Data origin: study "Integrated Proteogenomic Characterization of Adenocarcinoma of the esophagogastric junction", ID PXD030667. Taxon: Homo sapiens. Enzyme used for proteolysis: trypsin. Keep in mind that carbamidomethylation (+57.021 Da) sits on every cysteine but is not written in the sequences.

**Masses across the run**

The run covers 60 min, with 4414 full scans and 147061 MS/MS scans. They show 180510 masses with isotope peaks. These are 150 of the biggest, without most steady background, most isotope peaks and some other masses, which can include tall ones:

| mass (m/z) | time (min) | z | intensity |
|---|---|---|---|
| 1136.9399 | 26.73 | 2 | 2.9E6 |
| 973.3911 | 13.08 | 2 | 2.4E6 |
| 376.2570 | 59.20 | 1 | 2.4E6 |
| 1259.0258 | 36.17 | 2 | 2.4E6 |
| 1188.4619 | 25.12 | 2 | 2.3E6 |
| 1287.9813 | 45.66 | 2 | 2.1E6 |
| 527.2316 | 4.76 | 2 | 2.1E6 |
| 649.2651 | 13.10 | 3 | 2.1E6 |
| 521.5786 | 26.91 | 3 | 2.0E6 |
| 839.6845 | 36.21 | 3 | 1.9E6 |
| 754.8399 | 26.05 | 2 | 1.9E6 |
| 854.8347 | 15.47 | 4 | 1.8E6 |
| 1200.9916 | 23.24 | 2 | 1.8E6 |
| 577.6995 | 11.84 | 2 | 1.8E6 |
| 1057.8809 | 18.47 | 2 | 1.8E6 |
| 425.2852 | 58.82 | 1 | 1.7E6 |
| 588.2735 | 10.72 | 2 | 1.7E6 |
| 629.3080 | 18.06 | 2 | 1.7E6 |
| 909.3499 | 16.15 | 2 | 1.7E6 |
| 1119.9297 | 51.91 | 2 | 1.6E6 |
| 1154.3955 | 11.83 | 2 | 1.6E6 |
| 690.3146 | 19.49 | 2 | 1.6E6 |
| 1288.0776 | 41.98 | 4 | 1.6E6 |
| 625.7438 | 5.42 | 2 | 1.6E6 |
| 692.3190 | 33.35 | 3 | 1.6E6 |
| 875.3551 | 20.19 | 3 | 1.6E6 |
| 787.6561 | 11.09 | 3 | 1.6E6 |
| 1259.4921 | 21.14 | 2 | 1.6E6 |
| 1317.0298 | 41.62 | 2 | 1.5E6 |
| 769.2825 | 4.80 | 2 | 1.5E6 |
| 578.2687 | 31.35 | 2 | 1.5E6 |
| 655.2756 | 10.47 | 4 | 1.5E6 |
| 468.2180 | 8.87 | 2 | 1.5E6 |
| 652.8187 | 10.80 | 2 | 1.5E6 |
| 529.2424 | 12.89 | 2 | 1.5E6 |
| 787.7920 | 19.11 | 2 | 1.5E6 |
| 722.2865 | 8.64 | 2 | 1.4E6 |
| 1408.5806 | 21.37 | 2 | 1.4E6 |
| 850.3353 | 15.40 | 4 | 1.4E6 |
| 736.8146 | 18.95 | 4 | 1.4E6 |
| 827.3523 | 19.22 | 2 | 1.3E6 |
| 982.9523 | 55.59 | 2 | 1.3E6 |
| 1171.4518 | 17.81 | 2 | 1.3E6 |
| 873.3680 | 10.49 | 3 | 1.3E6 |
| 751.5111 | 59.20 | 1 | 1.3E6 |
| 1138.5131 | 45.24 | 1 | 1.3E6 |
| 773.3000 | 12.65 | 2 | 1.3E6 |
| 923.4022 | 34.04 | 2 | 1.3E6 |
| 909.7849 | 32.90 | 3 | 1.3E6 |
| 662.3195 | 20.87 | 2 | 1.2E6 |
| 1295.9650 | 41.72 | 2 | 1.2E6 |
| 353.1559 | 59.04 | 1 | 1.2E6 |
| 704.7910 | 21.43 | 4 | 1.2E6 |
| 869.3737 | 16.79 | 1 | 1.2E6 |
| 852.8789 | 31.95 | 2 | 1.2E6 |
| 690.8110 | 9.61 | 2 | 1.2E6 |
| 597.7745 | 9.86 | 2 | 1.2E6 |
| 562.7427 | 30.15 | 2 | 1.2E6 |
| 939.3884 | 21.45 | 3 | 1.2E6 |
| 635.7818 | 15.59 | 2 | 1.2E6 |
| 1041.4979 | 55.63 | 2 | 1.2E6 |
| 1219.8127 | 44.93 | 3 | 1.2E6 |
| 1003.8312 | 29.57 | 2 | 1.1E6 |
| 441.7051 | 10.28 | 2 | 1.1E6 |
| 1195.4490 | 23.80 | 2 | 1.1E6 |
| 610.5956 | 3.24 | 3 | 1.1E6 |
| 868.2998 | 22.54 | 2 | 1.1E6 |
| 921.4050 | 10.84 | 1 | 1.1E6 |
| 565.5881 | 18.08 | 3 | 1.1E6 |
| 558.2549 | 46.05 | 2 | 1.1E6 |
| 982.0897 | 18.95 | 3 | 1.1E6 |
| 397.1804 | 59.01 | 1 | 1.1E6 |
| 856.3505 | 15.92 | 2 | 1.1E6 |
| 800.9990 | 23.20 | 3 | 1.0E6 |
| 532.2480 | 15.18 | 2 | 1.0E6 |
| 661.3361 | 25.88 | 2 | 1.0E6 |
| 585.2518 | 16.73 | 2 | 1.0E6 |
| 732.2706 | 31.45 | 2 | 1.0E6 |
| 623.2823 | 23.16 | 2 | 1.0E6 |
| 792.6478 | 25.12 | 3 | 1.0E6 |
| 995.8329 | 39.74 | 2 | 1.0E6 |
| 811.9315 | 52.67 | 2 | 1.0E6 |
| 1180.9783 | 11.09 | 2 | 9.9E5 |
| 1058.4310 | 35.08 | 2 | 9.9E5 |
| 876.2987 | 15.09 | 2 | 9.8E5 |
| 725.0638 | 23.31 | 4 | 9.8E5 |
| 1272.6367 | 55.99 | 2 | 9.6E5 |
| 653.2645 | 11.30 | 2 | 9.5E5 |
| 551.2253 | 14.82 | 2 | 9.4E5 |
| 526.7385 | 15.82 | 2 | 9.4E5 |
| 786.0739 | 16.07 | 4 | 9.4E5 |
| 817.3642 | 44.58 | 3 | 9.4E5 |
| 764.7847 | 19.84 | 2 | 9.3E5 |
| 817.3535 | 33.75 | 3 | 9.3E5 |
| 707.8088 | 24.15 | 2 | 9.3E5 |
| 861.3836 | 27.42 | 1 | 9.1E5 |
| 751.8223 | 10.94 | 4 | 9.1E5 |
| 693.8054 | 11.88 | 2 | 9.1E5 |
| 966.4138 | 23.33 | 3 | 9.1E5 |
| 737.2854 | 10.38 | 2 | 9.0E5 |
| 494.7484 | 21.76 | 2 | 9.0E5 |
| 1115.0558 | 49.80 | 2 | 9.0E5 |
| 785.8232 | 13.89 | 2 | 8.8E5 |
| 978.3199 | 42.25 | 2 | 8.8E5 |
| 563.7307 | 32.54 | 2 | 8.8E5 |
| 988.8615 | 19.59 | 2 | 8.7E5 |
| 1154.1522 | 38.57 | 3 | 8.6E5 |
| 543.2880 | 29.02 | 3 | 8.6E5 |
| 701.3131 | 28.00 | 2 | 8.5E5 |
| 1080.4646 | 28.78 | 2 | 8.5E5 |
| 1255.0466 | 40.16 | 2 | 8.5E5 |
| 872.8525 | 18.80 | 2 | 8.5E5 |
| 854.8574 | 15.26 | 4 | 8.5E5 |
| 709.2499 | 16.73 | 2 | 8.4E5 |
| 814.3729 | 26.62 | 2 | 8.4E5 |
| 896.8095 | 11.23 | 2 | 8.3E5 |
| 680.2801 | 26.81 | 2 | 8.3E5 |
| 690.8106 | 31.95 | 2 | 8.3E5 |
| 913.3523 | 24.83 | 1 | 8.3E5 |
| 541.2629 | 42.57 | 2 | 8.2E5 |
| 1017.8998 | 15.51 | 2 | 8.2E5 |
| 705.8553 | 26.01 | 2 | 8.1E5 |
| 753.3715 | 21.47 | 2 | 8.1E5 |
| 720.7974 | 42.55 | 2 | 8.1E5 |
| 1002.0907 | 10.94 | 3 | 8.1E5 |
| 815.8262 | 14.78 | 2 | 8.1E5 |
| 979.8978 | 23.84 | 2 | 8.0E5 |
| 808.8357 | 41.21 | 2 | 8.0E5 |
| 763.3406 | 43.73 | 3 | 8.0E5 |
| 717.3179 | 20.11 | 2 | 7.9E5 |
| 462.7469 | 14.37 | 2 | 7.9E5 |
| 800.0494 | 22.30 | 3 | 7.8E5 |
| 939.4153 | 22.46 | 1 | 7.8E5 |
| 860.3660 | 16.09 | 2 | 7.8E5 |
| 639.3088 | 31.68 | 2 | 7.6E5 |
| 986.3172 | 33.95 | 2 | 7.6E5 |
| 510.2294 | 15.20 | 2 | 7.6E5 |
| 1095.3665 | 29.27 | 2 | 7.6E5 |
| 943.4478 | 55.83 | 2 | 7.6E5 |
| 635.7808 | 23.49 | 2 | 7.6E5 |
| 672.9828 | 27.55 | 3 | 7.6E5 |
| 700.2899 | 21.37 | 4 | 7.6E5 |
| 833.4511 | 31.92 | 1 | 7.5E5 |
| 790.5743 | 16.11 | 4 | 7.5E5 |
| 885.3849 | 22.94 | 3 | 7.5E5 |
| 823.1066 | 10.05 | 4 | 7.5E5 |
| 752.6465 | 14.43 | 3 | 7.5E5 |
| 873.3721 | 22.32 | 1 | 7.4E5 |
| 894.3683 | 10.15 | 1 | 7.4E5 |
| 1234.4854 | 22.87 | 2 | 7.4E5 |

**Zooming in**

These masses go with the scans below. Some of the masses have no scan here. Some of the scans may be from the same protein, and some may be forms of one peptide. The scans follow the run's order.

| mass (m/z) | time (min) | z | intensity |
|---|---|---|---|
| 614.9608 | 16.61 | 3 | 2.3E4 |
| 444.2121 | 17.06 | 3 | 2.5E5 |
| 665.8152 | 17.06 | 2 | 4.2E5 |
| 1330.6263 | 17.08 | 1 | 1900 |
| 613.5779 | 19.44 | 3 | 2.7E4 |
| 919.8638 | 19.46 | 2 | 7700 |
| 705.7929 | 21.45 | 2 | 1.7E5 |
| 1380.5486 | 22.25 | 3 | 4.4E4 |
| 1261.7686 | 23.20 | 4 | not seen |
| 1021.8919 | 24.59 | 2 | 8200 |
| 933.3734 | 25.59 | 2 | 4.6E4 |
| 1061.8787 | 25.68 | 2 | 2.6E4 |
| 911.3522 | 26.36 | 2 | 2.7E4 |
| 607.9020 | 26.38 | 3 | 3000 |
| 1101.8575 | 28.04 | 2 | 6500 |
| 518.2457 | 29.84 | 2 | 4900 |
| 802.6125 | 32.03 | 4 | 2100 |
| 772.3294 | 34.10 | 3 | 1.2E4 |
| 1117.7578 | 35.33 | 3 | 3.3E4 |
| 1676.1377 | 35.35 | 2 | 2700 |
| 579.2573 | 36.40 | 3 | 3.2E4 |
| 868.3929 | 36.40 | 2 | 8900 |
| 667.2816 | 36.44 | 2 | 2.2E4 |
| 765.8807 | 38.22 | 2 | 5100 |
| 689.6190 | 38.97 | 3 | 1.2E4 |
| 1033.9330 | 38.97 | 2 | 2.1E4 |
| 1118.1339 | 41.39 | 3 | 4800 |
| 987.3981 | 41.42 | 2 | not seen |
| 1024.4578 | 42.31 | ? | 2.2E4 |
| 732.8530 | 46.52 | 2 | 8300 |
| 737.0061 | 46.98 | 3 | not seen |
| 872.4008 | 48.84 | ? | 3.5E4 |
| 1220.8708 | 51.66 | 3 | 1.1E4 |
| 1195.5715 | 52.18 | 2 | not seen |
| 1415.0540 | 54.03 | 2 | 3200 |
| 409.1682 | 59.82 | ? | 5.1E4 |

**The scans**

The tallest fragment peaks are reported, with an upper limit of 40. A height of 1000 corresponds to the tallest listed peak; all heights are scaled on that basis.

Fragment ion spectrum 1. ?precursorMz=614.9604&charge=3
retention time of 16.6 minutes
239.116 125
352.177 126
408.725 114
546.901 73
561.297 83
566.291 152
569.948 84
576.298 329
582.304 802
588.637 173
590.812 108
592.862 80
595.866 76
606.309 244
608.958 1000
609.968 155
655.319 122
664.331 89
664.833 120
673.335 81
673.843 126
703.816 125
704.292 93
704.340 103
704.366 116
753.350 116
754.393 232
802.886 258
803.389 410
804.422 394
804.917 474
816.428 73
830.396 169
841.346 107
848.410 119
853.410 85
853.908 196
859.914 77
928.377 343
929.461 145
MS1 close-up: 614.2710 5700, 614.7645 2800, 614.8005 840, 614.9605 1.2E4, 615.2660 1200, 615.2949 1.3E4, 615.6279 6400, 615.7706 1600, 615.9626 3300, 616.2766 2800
Ion assignments: b2 239.12 | b6(2+) 352.18 | b7(2+) 408.73 | b10-H2O(2+) 561.30 | b5 566.29 | precursor-H3PO4(3+) 582.30 | y5-H3PO4 606.31 | precursor-H2O(3+) 608.96 | b12-H3PO4(2+) 673.34 | b12-H3PO4(2+)+i 673.84 | y11(2+) 703.82 | y5 704.29 | y12-H3PO4(2+) 704.37 | y12(2+) 753.35 | y13(2+) 802.89 | y13(2+)+i 803.39 | y14-H3PO4(2+) 804.42 | y14-H3PO4(2+)+i 804.92 | b7 816.43 | y7-H3PO4 830.40 | y6 841.35 | y14(2+) 853.41 | y7 928.38 | y8-H3PO4 929.46
Candidate sequences: {"HTVVEHLVSHHS[+79.9663]PQR": "almost certain, 99%"}
From: Zinc finger protein 362 (ZNF362, Q5T0B9)

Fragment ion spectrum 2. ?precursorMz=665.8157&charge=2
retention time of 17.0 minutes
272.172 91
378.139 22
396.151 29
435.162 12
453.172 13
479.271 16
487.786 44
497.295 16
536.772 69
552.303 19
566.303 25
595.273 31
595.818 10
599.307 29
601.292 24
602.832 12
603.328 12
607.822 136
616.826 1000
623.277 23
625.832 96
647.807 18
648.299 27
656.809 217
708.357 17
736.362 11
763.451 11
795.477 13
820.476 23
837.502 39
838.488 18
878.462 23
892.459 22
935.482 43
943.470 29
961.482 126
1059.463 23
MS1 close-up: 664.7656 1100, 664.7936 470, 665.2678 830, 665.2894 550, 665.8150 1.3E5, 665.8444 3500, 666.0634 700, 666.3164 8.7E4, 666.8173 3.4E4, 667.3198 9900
Ion assignments: y2 272.17 | b3-H2O 378.14 | b3 396.15 | b4-H2O 435.16 | b4 453.17 | y9-H3PO4(2+) 487.79 | y4-H3PO4 497.30 | y9(2+) 536.77 | y10-H3PO4(2+) 552.30 | y4 595.27 | y10(2+) 601.29 | precursor-H3PO4(2+) 616.83 | b6 623.28 | precursor-H2O(2+) 656.81 | y5 708.36 | b7 736.36 | y8-H3PO4 837.50 | y7 878.46 | b8 892.46 | y8 935.48 | b9-H3PO4 961.48 | b9 1059.46
Candidate sequences: {"EEHGGLIRS[+79.9663]PR": "almost certain, 99%"}
From: Splicing factor U2AF 65 kDa subunit (U2AF2, P26368)

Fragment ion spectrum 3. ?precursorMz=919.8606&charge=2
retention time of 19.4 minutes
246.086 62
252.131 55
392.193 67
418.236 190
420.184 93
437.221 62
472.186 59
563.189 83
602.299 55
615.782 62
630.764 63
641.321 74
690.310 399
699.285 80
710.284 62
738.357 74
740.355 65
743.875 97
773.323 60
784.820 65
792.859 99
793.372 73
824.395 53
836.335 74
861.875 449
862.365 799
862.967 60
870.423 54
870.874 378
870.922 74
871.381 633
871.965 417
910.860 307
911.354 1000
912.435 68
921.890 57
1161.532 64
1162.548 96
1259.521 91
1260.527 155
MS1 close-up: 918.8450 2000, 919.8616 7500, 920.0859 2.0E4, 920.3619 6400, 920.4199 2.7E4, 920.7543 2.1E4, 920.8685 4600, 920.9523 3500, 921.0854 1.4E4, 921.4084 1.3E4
Ion assignments: a4 392.19 | y3 418.24 | b4 420.18 | b5-NH3 563.19 | y5 699.29 | y10(2+) 710.28 | y6-H3PO4 738.36 | y6 836.34 | precursor-H3PO4(2+) 870.87 | precursor-H3PO4(2+)+i 871.38 | precursor-H2O(2+) 910.86 | precursor-NH3(2+) 911.35 | y9-H3PO4 1161.53 | y9 1259.52
Candidate sequences: {"QGYACPYYHNS[+79.9663]KDR": "highly likely, 90%"}
From: RING finger protein unkempt homolog (UNK, Q9C0B0)

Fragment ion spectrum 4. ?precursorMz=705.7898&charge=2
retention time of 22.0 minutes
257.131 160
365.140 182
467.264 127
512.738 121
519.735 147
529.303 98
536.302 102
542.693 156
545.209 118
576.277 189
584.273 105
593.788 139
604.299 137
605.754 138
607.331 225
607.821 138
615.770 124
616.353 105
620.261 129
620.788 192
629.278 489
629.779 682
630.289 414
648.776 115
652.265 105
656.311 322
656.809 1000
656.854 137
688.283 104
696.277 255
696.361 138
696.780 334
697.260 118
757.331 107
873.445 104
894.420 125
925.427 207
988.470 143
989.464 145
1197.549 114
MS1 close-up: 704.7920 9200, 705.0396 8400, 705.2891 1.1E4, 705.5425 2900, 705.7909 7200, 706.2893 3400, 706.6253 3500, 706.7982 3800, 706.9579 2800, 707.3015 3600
Ion assignments: y5 529.30 | y12(2+) 593.79 | precursor-H3PO4(2+) 656.81 | y9 873.45 | y10 988.47
Candidate sequences: {"GS[+79.9663]PTDAEGSPGLSR": "highly likely, 85%"}
From: Rho guanine nucleotide exchange factor 40 (ARHGEF40, Q8TER5)

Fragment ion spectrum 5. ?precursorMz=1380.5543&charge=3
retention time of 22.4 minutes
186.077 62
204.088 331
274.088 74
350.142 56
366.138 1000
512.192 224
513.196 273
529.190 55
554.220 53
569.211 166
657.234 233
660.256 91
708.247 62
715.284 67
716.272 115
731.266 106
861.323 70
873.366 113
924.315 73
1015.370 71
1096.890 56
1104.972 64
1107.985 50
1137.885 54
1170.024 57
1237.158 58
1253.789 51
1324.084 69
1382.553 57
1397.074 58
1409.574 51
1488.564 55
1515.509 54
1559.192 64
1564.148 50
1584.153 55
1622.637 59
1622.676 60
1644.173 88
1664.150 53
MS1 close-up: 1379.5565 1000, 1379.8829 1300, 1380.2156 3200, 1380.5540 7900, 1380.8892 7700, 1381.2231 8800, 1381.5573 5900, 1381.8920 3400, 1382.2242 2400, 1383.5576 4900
Ion assignments: -
Candidate sequences: no peptide assigned

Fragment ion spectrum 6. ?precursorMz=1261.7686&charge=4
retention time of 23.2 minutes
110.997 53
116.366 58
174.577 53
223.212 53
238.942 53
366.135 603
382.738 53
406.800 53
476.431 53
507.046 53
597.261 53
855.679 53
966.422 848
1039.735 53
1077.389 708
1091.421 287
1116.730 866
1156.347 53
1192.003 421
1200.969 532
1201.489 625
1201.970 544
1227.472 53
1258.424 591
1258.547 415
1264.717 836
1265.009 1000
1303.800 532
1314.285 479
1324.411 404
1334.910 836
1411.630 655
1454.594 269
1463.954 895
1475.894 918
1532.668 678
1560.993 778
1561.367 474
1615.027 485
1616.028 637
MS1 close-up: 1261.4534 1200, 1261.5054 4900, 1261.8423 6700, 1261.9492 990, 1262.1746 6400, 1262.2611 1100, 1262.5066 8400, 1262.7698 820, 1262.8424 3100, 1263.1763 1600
Ion assignments: -
Candidate sequences: unassigned

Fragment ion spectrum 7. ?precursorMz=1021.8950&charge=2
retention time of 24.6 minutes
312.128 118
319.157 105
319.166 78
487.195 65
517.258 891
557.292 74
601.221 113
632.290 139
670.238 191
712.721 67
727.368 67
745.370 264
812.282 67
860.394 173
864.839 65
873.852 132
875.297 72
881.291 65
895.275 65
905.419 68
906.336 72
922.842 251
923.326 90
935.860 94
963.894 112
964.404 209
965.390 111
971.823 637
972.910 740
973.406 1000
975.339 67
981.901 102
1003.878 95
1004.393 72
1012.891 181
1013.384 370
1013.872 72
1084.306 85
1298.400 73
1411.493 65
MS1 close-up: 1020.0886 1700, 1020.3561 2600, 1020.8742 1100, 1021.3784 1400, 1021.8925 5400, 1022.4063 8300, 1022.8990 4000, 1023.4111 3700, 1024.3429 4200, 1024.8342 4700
Ion assignments: b3 312.13 | y3 319.16 | y5 517.26 | b6 601.22 | y6 632.29 | b7-H3PO4 670.24 | y7-H2O 727.37 | y7 745.37 | b16(2+) 812.28 | y8 860.39 | precursor-H3PO4(2+) 972.91 | precursor-H3PO4(2+)+i 973.41 | precursor-H2O(2+) 1012.89 | precursor-NH3(2+) 1013.38 | b11 1084.31 | b13 1298.40 | b14 1411.49
Candidate sequences: {"SSHSSDS[+79.9663]GGSDVDLDPTDGK": "about even, 50%", "SSHSSDSGGS[+79.9663]DVDLDPTDGK": "less likely, 35%", "SSHSS[+79.9663]DSGGSDVDLDPTDGK": "less likely, 5%"}
Localization is not certain.
From: ETS-related transcription factor Elf-3 (ELF3, P78545)

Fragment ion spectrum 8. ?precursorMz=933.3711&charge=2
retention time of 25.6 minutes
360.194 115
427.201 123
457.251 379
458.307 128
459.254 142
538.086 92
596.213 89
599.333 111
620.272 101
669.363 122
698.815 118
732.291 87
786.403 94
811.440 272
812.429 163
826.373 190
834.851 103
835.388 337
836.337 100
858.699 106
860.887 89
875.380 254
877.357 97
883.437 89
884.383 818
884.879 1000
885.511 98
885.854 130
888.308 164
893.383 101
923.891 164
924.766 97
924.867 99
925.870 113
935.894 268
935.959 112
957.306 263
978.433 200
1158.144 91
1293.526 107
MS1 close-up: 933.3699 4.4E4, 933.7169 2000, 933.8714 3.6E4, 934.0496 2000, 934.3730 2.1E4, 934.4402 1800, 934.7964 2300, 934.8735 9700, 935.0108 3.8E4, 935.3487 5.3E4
Ion assignments: b7 811.44 | precursor-H3PO4(2+) 884.38 | precursor-H3PO4(2+)+i 884.88 | y7 888.31 | precursor-NH3(2+) 924.87 | b8 978.43
Candidate sequences: {"ILQPMLDS[+79.9663]SCSET[+79.9663]PK": "less likely, 25%", "ILQPMLDS[+79.9663]SCS[+79.9663]ETPK": "less likely, 10%", "ILQPMLDS[+79.9663]S[+79.9663]CSETPK": "less likely, 10%", "ILQPMLDSS[+79.9663]CSET[+79.9663]PK": "less likely, 5%"}
Localization is not certain.
From: Homeobox protein PKNOX1 (PKNOX1, P55347), if the peptide is right

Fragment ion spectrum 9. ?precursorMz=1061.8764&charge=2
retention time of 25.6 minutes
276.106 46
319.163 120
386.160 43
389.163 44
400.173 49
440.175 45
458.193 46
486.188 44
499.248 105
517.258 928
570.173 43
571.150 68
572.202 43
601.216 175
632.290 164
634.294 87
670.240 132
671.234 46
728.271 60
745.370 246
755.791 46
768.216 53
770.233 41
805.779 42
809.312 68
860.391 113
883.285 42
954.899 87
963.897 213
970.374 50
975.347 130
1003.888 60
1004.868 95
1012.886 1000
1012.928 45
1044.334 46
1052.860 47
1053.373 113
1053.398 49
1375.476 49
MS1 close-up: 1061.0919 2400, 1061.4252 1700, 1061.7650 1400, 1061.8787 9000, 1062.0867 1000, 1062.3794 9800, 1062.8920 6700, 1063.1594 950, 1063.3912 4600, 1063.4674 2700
Ion assignments: y3 319.16 | b5 486.19 | y5-H2O 499.25 | y5 517.26 | b6 601.22 | y6 632.29 | b7-H3PO4 670.24 | y7 745.37 | b7 768.22 | y8 860.39 | precursor-H3PO4(2+) 1012.89 | precursor-H2O(2+) 1052.86 | precursor-NH3(2+) 1053.37
Candidate sequences: {"SSHSSDS[+79.9663]GGS[+79.9663]DVDLDPTDGK": "more likely than not, 80%"}
From: ETS-related transcription factor Elf-3 (ELF3, P78545), if the peptide is right

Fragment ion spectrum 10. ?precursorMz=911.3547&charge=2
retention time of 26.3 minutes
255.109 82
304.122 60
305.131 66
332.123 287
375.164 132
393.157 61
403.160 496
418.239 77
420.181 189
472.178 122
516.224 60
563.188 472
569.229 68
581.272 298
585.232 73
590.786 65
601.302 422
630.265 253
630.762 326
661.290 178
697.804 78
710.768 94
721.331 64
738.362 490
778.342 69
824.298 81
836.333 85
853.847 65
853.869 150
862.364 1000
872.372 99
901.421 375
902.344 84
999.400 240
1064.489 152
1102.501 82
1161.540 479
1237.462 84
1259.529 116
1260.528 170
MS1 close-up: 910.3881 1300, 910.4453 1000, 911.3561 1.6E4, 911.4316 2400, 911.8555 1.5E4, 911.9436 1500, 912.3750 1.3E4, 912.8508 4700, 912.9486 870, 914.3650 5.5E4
Relative to scan 3, this peptide measures about 17.01 Da lighter. Shared peaks include scan 3's y3, y6 and y9.
Ion assignments: b3 332.12 | a4 375.16 | b4 403.16 | y3 418.24 | b5 563.19 | y9-H3PO4(2+) 581.27 | y4 585.23 | y5-H3PO4 601.30 | y9(2+) 630.27 | y9(2+)+i 630.76 | y10-H3PO4(2+) 661.29 | y6-H3PO4 738.36 | y12-H3PO4(2+) 778.34 | b13(2+) 824.30 | y6 836.33 | precursor-H3PO4(2+) 862.36 | y7-H3PO4 901.42 | precursor-H2O(2+) 902.34 | y7 999.40 | y8-H3PO4 1064.49 | y9-H3PO4 1161.54 | b10 1237.46 | y9 1259.53 | y9+i 1260.53
Candidate sequences: {"[-17.0265]-QGYACPYYHNS[+79.9663]KDR": "almost certain, 99%"}
From: RING finger protein unkempt homolog (UNK, Q9C0B0)

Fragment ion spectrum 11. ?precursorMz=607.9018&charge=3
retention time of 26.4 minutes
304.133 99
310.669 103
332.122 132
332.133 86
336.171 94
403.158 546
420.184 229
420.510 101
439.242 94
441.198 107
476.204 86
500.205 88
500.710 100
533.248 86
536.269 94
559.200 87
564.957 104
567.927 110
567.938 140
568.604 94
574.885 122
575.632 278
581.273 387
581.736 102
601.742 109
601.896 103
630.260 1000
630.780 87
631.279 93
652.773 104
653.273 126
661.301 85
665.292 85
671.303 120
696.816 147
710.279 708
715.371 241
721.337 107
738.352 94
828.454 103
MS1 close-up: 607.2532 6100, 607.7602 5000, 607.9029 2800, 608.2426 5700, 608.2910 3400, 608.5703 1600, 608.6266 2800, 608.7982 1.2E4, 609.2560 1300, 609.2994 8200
The same neutral mass as scan 10, at another charge and at about the same time. Shared peaks include that scan's b3, b4 and y9(2+).
Ion assignments: a3 304.13 | b3 332.12 | b4 403.16 | y7(2+) 500.21 | y7(2+)+i 500.71 | y9-H3PO4(2+) 581.27 | y8(2+) 581.74 | precursor-H2O(3+) 601.90 | y9(2+) 630.26 | y10-H3PO4(2+) 661.30 | y11-H3PO4(2+) 696.82 | y10(2+) 710.28 | y6-H3PO4 738.35
Candidate sequences: {"[-17.0265]-QGYACPYYHNS[+79.9663]KDR": "more likely than not, 75%", "[-17.0265]-QGYACPYY[+79.9663]HNSKDR": "less likely, 15%"}
Localization is not certain.
From: RING finger protein unkempt homolog (UNK, Q9C0B0)

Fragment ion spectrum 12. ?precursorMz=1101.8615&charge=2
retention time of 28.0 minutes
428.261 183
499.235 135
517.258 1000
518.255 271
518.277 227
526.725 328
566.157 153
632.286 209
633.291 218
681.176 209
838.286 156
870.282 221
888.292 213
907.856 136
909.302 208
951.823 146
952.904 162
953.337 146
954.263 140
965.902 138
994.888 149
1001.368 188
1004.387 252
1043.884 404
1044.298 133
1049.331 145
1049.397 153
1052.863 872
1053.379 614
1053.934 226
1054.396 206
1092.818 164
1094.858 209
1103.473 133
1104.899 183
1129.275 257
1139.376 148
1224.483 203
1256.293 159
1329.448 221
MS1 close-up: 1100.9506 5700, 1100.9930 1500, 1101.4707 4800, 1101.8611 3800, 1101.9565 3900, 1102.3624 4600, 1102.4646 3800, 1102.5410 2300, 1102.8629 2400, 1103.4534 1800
Ion assignments: -
Candidate sequences: unassigned

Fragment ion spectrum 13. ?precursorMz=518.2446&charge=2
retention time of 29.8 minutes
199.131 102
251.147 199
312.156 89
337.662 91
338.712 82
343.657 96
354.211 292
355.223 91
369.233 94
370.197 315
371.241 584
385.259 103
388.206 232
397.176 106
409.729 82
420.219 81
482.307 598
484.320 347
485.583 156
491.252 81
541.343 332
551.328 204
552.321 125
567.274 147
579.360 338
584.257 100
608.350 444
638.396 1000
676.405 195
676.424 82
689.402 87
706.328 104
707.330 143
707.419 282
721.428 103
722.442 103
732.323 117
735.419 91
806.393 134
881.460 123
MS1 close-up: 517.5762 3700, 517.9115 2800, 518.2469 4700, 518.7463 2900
Ion assignments: y3-NH3 354.21 | y3 371.24 | b4-H3PO4 397.18 | y4 484.32 | y5 541.34 | b6-H3PO4 567.27 | y6 638.40 | y7-H3PO4 707.42
Candidate sequences: {"TES[+79.9663]PGIPVR": "almost certain, 98%"}
From: Zinc finger protein 362 (ZNF362, Q5T0B9)

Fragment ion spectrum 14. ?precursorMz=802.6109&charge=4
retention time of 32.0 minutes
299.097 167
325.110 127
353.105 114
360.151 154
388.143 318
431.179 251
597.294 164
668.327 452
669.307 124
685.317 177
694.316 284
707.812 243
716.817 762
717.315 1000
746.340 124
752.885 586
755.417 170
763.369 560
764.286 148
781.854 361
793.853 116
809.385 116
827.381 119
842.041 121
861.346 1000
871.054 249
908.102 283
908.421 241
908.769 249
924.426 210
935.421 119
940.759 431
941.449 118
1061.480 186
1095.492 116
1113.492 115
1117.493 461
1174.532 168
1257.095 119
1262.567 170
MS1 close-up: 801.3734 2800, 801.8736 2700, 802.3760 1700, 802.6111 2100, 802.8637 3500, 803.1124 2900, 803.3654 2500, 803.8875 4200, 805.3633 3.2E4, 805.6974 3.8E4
Ion assignments: b4-H2O 299.10 | a5 360.15 | b5 388.14 | y7(2+) 431.18 | y5 597.29 | b8 685.32 | y7-H3PO4 763.37 | y6 764.29 | y14(2+) 793.85 | y7 861.35 | b26(3+) 871.05 | y25(3+) 908.42 | y26(3+) 940.76 | b23(2+) 1117.49 | b26-H3PO4(2+) 1257.10
Candidate sequences: {"GGDSAPLSPGDKEDASHQEALGNLPS[+79.9663]PSEHK": "highly likely, 85%"}
From: Rho guanine nucleotide exchange factor 40 (ARHGEF40, Q8TER5)

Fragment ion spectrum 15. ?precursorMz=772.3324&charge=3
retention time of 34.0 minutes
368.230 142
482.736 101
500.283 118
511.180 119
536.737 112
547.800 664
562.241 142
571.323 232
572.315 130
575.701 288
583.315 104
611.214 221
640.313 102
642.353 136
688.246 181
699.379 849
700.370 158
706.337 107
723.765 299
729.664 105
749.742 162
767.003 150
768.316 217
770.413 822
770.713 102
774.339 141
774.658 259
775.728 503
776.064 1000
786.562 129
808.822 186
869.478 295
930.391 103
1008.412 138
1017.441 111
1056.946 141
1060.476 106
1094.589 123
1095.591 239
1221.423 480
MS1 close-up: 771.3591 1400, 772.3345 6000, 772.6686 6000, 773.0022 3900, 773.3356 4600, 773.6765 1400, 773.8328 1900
Ion assignments: y4 500.28 | b9(2+) 511.18 | y12(2+) 547.80 | y5 571.32 | b10(2+) 575.70 | y13(2+) 583.32 | b11(2+) 611.21 | y6 642.35 | b13(2+) 688.25 | y7 699.38 | b14(2+) 723.77 | y8 770.41 | b16(2+) 808.82 | y9 869.48 | y12 1094.59 | b11 1221.42
Candidate sequences: {"EMAHGS[+79.9663]QEAEAPGAVAGAAEVPR": "highly likely, 90%"}
From: NudC domain-containing protein 3 (NUDCD3, Q8IVD9)

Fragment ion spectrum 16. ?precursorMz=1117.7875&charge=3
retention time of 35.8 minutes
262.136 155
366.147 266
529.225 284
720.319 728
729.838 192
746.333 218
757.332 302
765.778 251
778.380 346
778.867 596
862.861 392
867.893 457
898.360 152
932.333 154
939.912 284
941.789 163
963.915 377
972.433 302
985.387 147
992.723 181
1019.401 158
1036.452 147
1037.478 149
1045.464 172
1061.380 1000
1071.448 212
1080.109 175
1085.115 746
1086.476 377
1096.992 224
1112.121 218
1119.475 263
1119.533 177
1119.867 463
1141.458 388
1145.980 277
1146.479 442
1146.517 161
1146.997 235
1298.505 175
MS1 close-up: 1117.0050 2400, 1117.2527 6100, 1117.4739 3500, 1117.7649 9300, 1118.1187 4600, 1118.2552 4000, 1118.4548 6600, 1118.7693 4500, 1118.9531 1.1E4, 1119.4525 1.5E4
Ion assignments: y2 262.14 | y6 720.32 | y13(2+) 729.84 | y14(2+) 778.38 | b8 932.33 | y17(2+) 939.91 | y9 1036.45 | b9 1061.38 | precursor-H3PO4(3+) 1085.12 | y21-H3PO4(2+) 1096.99 | precursor-NH3(3+) 1112.12 | y21(2+) 1145.98 | y21(2+)+i 1146.48
Candidate sequences: {"TEQDPNCSEPDAEGVS[+79.9663]PPPVESQTPM[+15.9949]DVDK": "highly likely, 90%"}
From: Homeobox protein PKNOX1 (PKNOX1, P55347)

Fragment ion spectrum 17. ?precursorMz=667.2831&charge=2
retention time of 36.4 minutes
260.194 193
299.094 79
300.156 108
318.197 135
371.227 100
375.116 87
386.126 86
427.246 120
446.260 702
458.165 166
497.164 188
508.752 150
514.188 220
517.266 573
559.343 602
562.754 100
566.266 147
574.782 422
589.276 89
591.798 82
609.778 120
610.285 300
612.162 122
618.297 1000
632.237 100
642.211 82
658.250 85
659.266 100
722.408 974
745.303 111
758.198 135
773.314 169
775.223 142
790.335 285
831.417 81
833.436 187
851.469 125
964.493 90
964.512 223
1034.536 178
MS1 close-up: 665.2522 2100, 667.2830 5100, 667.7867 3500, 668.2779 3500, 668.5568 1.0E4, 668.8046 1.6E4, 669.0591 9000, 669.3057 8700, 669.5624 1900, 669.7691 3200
Ion assignments: y2 260.19 | internal IGE 300.16 | y3-H2O 371.23 | b4-H3PO4 386.13 | y4 446.26 | b5-H3PO4 514.19 | y9-H3PO4(2+) 517.27 | y5 559.34 | y9(2+) 566.27 | y10-H3PO4(2+) 574.78 | b5 612.16 | precursor-H3PO4(2+) 618.30 | y6 722.41 | b6-NH3 758.20 | b6 775.22 | b7-H3PO4 790.34 | y7-NH3 833.44 | y8 964.51
Candidate sequences: {"SDS[+79.9663]NQYIGELK": "highly likely, 95%"}
From: Ecotropic viral integration site 5 protein homolog (EVI5, O60447)

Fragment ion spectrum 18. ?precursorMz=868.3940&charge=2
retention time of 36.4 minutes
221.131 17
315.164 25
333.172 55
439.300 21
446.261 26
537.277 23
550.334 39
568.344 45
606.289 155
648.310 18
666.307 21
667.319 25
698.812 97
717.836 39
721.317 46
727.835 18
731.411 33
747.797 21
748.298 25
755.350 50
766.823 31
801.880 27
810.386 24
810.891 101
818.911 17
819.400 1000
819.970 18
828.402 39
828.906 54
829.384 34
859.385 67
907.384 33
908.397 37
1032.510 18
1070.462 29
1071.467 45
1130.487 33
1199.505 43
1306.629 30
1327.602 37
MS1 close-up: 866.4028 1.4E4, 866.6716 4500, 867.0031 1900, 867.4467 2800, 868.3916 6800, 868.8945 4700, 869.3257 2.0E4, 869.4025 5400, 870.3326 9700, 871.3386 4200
Ion assignments: y3-H2O 315.16 | y3 333.17 | b4-H3PO4 439.30 | y4 446.26 | b4 537.28 | b5-H3PO4 568.34 | y5 606.29 | b5-H2O 648.31 | y11-H3PO4(2+) 698.81 | b11-H3PO4(2+) 717.84 | y6 721.32 | b6-H3PO4 731.41 | y11(2+) 747.80 | y11(2+)+i 748.30 | y12-H3PO4(2+) 755.35 | b11(2+) 766.82 | precursor-H3PO4(2+) 819.40 | b6 829.38 | precursor-H2O(2+) 859.39 | y7 907.38 | b8-H3PO4 1032.51 | y8 1070.46 | b8 1130.49 | y9 1199.51 | y10 1327.60
Candidate sequences: {"KLS[+79.9663]KEYWDCLEGK": "almost certain, 99%"}
From: ETS-related transcription factor Elf-3 (ELF3, P78545)

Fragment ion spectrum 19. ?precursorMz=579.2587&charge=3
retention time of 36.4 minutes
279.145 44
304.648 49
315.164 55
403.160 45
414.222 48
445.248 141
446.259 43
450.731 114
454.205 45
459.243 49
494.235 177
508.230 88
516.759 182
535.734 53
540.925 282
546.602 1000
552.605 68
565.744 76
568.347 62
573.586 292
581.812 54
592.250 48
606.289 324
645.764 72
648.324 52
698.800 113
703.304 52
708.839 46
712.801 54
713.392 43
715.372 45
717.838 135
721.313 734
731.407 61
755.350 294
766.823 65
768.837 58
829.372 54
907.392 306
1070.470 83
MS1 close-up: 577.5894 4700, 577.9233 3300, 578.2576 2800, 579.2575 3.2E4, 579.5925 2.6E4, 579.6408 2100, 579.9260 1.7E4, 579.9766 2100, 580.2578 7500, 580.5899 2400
The same neutral mass as scan 18, at another charge and at about the same time. Recurring here: that scan's b6, b11(2+), y4, y5, y6, y7 and y8.
Ion assignments: y3-H2O 315.16 | internal CLE 403.16 | y4 446.26 | y7(2+) 454.21 | b7-H3PO4(2+) 459.24 | b7(2+) 508.23 | b8-H3PO4(2+) 516.76 | y8(2+) 535.73 | precursor-H3PO4(3+) 546.60 | b8(2+) 565.74 | b5-H3PO4 568.35 | precursor-NH3(3+) 573.59 | y5 606.29 | b9(2+) 645.76 | b5-H2O 648.32 | y11-H3PO4(2+) 698.80 | y6-H2O 703.30 | b11-H3PO4(2+) 717.84 | y6 721.31 | b6-H3PO4 731.41 | y12-H3PO4(2+) 755.35 | b11(2+) 766.82 | b6 829.37 | y7 907.39 | y8 1070.47
Candidate sequences: {"KLS[+79.9663]KEYWDCLEGK": "almost certain, 99%"}
From: ETS-related transcription factor Elf-3 (ELF3, P78545)

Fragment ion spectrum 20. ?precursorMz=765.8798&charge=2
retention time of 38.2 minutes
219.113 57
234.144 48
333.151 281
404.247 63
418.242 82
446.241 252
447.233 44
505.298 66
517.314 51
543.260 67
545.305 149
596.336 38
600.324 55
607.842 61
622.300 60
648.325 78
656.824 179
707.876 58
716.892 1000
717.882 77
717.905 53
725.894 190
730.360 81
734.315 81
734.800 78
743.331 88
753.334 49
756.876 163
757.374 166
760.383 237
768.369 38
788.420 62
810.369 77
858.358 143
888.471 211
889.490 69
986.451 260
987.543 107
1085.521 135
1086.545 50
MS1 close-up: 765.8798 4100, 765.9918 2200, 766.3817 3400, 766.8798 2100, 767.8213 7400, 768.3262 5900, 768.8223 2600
Ion assignments: b2 219.11 | y2 234.14 | b3 333.15 | y4 404.25 | a4 418.24 | b4 446.24 | y5 505.30 | a5 517.31 | y10(2+) 543.26 | b5 545.31 | b12-H3PO4(2+) 600.32 | y12-H3PO4(2+) 607.84 | y12-NH3(2+) 648.33 | y12(2+) 656.82 | precursor-H3PO4(2+) 716.89 | y13(2+) 730.36 | y7 743.33 | precursor-H2O(2+) 756.88 | precursor-NH3(2+) 757.37 | y8-H3PO4 760.38 | b7 788.42 | y8 858.36 | y9-H3PO4 888.47 | y9 986.45 | y10-H3PO4 987.54 | y10 1085.52 | b11-H3PO4 1086.55
Candidate sequences: {"AFNLVKDS[+79.9663]ATGLSK": "highly likely, 95%"}
From: Splicing factor U2AF 65 kDa subunit (U2AF2, P26368)

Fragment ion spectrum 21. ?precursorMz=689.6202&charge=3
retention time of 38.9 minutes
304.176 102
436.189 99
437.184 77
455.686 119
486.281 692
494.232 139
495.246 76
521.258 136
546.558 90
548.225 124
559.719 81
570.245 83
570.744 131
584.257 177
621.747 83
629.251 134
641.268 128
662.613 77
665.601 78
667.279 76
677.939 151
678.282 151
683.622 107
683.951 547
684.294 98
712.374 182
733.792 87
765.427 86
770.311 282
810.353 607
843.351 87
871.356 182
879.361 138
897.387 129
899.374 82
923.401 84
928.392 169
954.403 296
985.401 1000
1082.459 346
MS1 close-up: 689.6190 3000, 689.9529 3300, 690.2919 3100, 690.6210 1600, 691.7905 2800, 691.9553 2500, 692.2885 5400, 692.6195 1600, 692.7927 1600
Ion assignments: b2 304.18 | y8-H2O(2+) 455.69 | b4-H3PO4 486.28 | y4 494.23 | b10-H3PO4(2+) 521.26 | y10-H2O(2+) 548.23 | b10(2+) 570.25 | b4 584.26 | y5 641.27 | precursor-H2O(3+) 683.62 | precursor-NH3(3+) 683.95 | b6-H3PO4 712.37 | y14-NH3(2+) 733.79 | y6 770.31 | b6 810.35 | y7 871.36 | b7 897.39 | b8 954.40 | y9 985.40 | b9 1082.46
Candidate sequences: {"RFS[+79.9663]IPESGQGGTEM[+15.9949]DGFR": "almost certain, 99%"}
From: Receptor-interacting serine/threonine-protein kinase 3 (RIPK3, Q9Y572)

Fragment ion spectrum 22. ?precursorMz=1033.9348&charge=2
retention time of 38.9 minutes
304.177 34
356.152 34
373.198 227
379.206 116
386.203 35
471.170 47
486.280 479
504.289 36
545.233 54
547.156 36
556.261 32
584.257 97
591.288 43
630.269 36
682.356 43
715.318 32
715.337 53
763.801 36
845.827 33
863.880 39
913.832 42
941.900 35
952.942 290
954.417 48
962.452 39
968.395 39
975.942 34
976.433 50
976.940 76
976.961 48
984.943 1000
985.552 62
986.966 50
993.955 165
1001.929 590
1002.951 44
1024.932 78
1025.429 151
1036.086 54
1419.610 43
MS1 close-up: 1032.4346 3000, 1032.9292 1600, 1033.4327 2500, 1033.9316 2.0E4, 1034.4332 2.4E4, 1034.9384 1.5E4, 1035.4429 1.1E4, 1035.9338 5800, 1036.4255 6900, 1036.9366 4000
The same neutral mass as scan 21, in a different charge state and at about the same time. Shared peaks include that scan's b2, b4 and b8.
Ion assignments: b2 304.18 | b3-H3PO4 373.20 | y3 379.21 | b3 471.17 | b4-H3PO4 486.28 | a4 556.26 | b4 584.26 | b8 954.42 | y9-NH3 968.40 | precursor-H3PO4(2+) 984.94 | precursor-CH4SO(2+) 1001.93 | precursor-H2O(2+) 1024.93 | precursor-NH3(2+) 1025.43 | y14-CH4SO 1419.61
Candidate sequences: {"RFS[+79.9663]IPESGQGGTEM[+15.9949]DGFR": "highly likely, 90%"}
From: Receptor-interacting serine/threonine-protein kinase 3 (RIPK3, Q9Y572)

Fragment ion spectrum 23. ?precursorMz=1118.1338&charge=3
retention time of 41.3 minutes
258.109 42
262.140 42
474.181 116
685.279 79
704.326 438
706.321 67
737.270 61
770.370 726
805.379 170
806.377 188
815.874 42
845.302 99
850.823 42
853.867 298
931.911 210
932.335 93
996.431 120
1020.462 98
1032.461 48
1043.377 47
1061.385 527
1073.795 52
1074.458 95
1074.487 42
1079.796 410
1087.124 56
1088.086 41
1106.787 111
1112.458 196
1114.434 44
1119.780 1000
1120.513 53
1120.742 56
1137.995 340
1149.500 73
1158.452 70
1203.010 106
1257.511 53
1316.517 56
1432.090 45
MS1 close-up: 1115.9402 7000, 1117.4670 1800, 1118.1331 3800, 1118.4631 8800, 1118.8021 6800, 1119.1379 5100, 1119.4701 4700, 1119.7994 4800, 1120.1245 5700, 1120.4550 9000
Ion assignments: internal EQ 258.11 | y2 262.14 | b4 474.18 | b6 685.28 | y6 704.33 | y14(2+) 770.37 | y7 805.38 | y7+i 806.38 | b7 845.30 | y15(2+) 853.87 | y17(2+) 931.91 | b8 932.34 | y18(2+) 996.43 | y9 1020.46 | b9-H2O 1043.38 | b9 1061.39 | y10 1149.50
Candidate sequences: {"TEQDPNCSEP[+15.9949]DAEGVS[+79.9663]PPPVESQTPMDVDK as its M+1 isotope": "about even, 55%"}
From: Homeobox protein PKNOX1 (PKNOX1, P55347), if the peptide is right

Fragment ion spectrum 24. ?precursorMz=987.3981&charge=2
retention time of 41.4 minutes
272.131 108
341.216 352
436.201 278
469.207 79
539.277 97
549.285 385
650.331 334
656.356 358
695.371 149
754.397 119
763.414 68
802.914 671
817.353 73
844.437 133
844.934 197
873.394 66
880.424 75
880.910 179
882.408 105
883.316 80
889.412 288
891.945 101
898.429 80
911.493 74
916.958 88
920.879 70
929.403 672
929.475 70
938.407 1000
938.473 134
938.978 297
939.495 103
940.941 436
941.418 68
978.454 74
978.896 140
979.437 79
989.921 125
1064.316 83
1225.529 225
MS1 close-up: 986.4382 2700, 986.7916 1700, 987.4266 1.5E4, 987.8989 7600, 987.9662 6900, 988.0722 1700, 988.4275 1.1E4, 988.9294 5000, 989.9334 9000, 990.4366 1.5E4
Ion assignments: b2 272.13 | y4 436.20 | y5 549.29 | y6 650.33 | y7 763.41 | precursor-H3PO4(2+) 938.41
Candidate sequences: {"RDS[+79.9663]QSS[+79.9663]NEFLTISDSK": "less likely, 35%", "RDS[+79.9663]QS[+79.9663]SNEFLTISDSK": "less likely, 35%", "RDSQS[+79.9663]S[+79.9663]NEFLTISDSK": "less likely, 15%"}
Localization is not certain.
From: BMP-2-inducible protein kinase (BMP2K, Q9NSY1)

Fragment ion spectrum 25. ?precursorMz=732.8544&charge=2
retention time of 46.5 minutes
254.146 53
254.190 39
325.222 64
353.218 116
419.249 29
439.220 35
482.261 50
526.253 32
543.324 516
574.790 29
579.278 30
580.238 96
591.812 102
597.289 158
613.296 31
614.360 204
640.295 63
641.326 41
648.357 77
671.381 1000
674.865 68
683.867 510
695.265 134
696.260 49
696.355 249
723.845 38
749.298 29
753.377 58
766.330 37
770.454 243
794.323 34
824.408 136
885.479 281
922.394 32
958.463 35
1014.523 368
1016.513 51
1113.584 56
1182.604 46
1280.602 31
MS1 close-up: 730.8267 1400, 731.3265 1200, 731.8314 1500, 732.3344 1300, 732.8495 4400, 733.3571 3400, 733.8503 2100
Ion assignments: b3-H3PO4 254.15 | b4-H3PO4 353.22 | b5-H3PO4 482.26 | y5 543.32 | b5 580.24 | y12-H3PO4(2+) 591.81 | b6-H3PO4 597.29 | y6 614.36 | y13-H3PO4(2+) 648.36 | y7 671.38 | precursor-H3PO4(2+) 683.87 | b6 695.27 | b7-H3PO4 696.36 | precursor-H2O(2+) 723.85 | b8-H3PO4 753.38 | y8 770.45 | b7 794.32 | b9-H3PO4 824.41 | y9 885.48 | b9 922.39 | y10 1014.52 | y11 1113.58 | y12-H3PO4 1182.60 | y12 1280.60
Candidate sequences: {"ALS[+79.9663]VEDVGAPSLAR": "almost certain, 99%"}
From: Uncharacterized protein KIAA1614 (KIAA1614, Q5VZ46)

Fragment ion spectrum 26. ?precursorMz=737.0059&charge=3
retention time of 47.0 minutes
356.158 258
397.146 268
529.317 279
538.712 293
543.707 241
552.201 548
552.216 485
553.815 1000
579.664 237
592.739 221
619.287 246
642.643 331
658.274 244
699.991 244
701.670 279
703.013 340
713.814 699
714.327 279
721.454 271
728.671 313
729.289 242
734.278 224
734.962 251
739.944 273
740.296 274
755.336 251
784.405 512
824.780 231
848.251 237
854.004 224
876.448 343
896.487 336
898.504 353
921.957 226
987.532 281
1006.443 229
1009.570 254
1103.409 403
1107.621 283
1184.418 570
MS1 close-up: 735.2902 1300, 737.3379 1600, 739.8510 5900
Ion assignments: b8(2+) 552.20 | y9(2+) 553.82 | b11(2+) 713.81 | b12-H2O(2+) 755.34 | y7 896.49 | y8 1009.57 | b8 1103.41
Candidate sequences: {"KRSEDDY[+79.9663]EPIITYQFPK": "highly likely, 85%", "KRS[+79.9663]EDDYEPIITYQFPK": "less likely, 5%"}
Localization is not certain.
From: DENN domain-containing protein 2D (DENND2D, Q9H6A0)

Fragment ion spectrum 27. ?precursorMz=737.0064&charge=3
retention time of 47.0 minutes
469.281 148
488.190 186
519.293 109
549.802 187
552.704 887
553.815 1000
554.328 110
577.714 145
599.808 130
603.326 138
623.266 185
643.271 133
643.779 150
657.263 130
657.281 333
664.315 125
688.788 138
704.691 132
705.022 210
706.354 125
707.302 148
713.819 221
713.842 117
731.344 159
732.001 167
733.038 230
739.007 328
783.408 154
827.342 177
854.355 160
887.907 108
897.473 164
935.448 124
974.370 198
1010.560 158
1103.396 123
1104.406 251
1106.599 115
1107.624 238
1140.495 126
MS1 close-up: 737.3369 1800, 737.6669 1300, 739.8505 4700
The same precursor as scan 26 and at about the same time. The peaks in common include that scan's b8, b11(2+) and y9(2+).
Ion assignments: y4 519.29 | y9(2+) 553.82 | b10(2+) 657.28 | b11(2+) 713.82 | b6 731.34 | y6 783.41 | b7 974.37 | b8 1103.40
Candidate sequences: {"KRSEDDY[+79.9663]EPIITYQFPK": "highly likely, 85%", "KRS[+79.9663]EDDYEPIITYQFPK": "less likely, 5%"}
Localization is not certain.
From: DENN domain-containing protein 2D (DENND2D, Q9H6A0)

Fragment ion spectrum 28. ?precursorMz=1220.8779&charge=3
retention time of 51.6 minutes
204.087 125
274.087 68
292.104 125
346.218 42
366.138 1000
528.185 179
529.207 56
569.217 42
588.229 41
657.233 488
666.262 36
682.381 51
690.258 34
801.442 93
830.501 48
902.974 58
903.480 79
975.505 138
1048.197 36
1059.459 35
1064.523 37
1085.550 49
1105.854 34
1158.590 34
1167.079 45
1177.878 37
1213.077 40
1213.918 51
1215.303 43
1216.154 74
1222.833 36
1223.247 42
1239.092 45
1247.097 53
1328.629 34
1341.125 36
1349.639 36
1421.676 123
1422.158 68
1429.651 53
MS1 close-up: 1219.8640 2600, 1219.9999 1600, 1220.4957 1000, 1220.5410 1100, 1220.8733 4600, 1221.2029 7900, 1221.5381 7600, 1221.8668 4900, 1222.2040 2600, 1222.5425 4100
Ion assignments: -
Candidate sequences: no peptide assigned

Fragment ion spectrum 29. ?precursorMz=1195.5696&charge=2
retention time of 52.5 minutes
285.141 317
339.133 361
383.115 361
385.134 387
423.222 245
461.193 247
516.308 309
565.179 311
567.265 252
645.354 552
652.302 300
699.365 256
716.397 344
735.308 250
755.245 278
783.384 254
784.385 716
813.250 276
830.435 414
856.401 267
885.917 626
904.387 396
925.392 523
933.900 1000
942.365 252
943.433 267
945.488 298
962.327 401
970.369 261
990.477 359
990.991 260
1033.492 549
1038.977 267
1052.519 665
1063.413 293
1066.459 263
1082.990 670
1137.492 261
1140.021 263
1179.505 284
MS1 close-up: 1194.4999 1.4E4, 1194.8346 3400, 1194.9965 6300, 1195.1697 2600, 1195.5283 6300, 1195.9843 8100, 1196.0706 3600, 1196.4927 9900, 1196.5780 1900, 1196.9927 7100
Ion assignments: -
Candidate sequences: unknown

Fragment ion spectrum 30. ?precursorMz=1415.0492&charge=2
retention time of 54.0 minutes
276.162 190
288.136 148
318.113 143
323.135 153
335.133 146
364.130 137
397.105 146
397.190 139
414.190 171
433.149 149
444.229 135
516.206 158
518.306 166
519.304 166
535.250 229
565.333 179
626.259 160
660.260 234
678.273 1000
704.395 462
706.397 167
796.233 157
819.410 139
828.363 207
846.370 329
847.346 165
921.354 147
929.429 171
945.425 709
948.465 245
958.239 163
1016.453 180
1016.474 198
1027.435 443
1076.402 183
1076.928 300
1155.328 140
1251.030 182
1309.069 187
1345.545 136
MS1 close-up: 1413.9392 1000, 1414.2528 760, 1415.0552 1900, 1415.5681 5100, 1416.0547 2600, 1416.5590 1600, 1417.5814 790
Ion assignments: y2 276.16 | b7-H2O 660.26 | b7 678.27 | y6 704.40 | y7 819.41 | b9-H2O 828.36 | b9 846.37 | b10 945.43 | y8 948.47 | b11 1016.47 | y19-H3PO4(2+) 1027.44 | y19(2+) 1076.40 | y11 1345.55
Candidate sequences: {"SGSMSLDPAVADGS[+79.9663]ESET[+79.9663]EDSVLETR": "about even, 50%", "SGSMSLDPAVADGS[+79.9663]ES[+79.9663]ETEDSVLETR": "less likely, 30%", "SGSMSLDPAVADGSES[+79.9663]ET[+79.9663]EDSVLETR": "less likely, 5%"}
Localization is not certain.
From: Ecotropic viral integration site 5 protein homolog (EVI5, O60447)

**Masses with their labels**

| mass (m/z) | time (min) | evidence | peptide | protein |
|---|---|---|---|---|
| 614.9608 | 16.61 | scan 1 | HTVVEHLVSHHS[+79.9663]PQR | ZNF362 |
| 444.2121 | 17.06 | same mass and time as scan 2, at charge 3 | EEHGGLIRS[+79.9663]PR | U2AF2 |
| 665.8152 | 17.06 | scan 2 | EEHGGLIRS[+79.9663]PR | U2AF2 |
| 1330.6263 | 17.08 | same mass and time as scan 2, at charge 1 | EEHGGLIRS[+79.9663]PR | U2AF2 |
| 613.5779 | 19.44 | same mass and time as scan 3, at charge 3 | QGYACPYYHNS[+79.9663]KDR | UNK |
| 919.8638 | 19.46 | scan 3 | QGYACPYYHNS[+79.9663]KDR | UNK |
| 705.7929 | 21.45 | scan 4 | GS[+79.9663]PTDAEGSPGLSR | ARHGEF40 |
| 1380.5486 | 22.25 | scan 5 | no label | - |
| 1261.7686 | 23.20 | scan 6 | no label | - |
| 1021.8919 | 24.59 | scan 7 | SSHSSDS[+79.9663]GGSDVDLDPTDGK (site uncertain) | ELF3 |
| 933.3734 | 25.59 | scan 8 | ILQPMLDS[+79.9663]SCSET[+79.9663]PK (only a guess) | PKNOX1, if the peptide is right |
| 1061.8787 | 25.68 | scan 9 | SSHSSDS[+79.9663]GGS[+79.9663]DVDLDPTDGK (uncertain) | ELF3, if the peptide is right |
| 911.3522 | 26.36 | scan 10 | [-17.0265]-QGYACPYYHNS[+79.9663]KDR | UNK |
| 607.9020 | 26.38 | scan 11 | [-17.0265]-QGYACPYYHNS[+79.9663]KDR (site uncertain) | UNK |
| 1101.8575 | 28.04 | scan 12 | no label | - |
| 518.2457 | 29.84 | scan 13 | TES[+79.9663]PGIPVR | ZNF362 |
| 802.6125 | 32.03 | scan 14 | GGDSAPLSPGDKEDASHQEALGNLPS[+79.9663]PSEHK | ARHGEF40 |
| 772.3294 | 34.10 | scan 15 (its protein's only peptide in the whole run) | EMAHGS[+79.9663]QEAEAPGAVAGAAEVPR | NUDCD3 (rests on one peptide) |
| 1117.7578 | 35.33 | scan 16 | TEQDPNCSEPDAEGVS[+79.9663]PPPVESQTPM[+15.9949]DVDK | PKNOX1 |
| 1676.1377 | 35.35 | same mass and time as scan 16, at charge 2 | TEQDPNCSEPDAEGVS[+79.9663]PPPVESQTPM[+15.9949]DVDK | PKNOX1 |
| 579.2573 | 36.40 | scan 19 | KLS[+79.9663]KEYWDCLEGK | ELF3 |
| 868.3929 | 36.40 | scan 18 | KLS[+79.9663]KEYWDCLEGK | ELF3 |
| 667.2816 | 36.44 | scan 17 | SDS[+79.9663]NQYIGELK | EVI5 |
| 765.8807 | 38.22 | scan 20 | AFNLVKDS[+79.9663]ATGLSK | U2AF2 |
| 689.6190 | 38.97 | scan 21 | RFS[+79.9663]IPESGQGGTEM[+15.9949]DGFR | RIPK3 |
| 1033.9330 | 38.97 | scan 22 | RFS[+79.9663]IPESGQGGTEM[+15.9949]DGFR | RIPK3 |
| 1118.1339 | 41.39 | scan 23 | TEQDPNCSEP[+15.9949]DAEGVS[+79.9663]PPPVESQTPMDVDK as its M+1 isotope (uncertain) | PKNOX1, if the peptide is right |
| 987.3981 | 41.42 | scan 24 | RDS[+79.9663]QSS[+79.9663]NEFLTISDSK (site uncertain) | BMP2K |
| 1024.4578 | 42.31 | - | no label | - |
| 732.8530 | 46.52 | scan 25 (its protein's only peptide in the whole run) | ALS[+79.9663]VEDVGAPSLAR | KIAA1614 (rests on one peptide) |
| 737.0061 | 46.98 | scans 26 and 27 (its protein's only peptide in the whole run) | KRSEDDY[+79.9663]EPIITYQFPK (site uncertain) | DENND2D (rests on one peptide) |
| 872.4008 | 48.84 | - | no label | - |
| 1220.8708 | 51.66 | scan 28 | no label | - |
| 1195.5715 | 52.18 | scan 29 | no label | - |
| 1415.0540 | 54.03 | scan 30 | SGSMSLDPAVADGS[+79.9663]ESET[+79.9663]EDSVLETR (site uncertain) | EVI5 |
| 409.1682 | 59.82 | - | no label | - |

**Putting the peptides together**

- Scans 1 and 13: 2 peptides of Zinc finger protein 362 (ZNF362, Q5T0B9). These scans cover residues 393-416 of its 420 residues.
- Scans 2 and 20: 2 peptides of Splicing factor U2AF 65 kDa subunit (U2AF2, P26368). These scans cover residues 71-81 and 287-300 of its 475 residues.
- Scans 4 and 14: 2 peptides of Rho guanine nucleotide exchange factor 40 (ARHGEF40, Q8TER5). These scans cover residues 254-267 and 394-424 of its 1519 residues.
- Scans 7, 18 and 19: 2 peptides of ETS-related transcription factor Elf-3 (ELF3, P78545). These scans cover residues 206-225 and 252-264 of its 371 residues. Scan 9 may belong here too.
- Scans 17 and 30: 2 peptides of Ecotropic viral integration site 5 protein homolog (EVI5, O60447). These scans cover residues 687-697 and 763-788 of its 810 residues.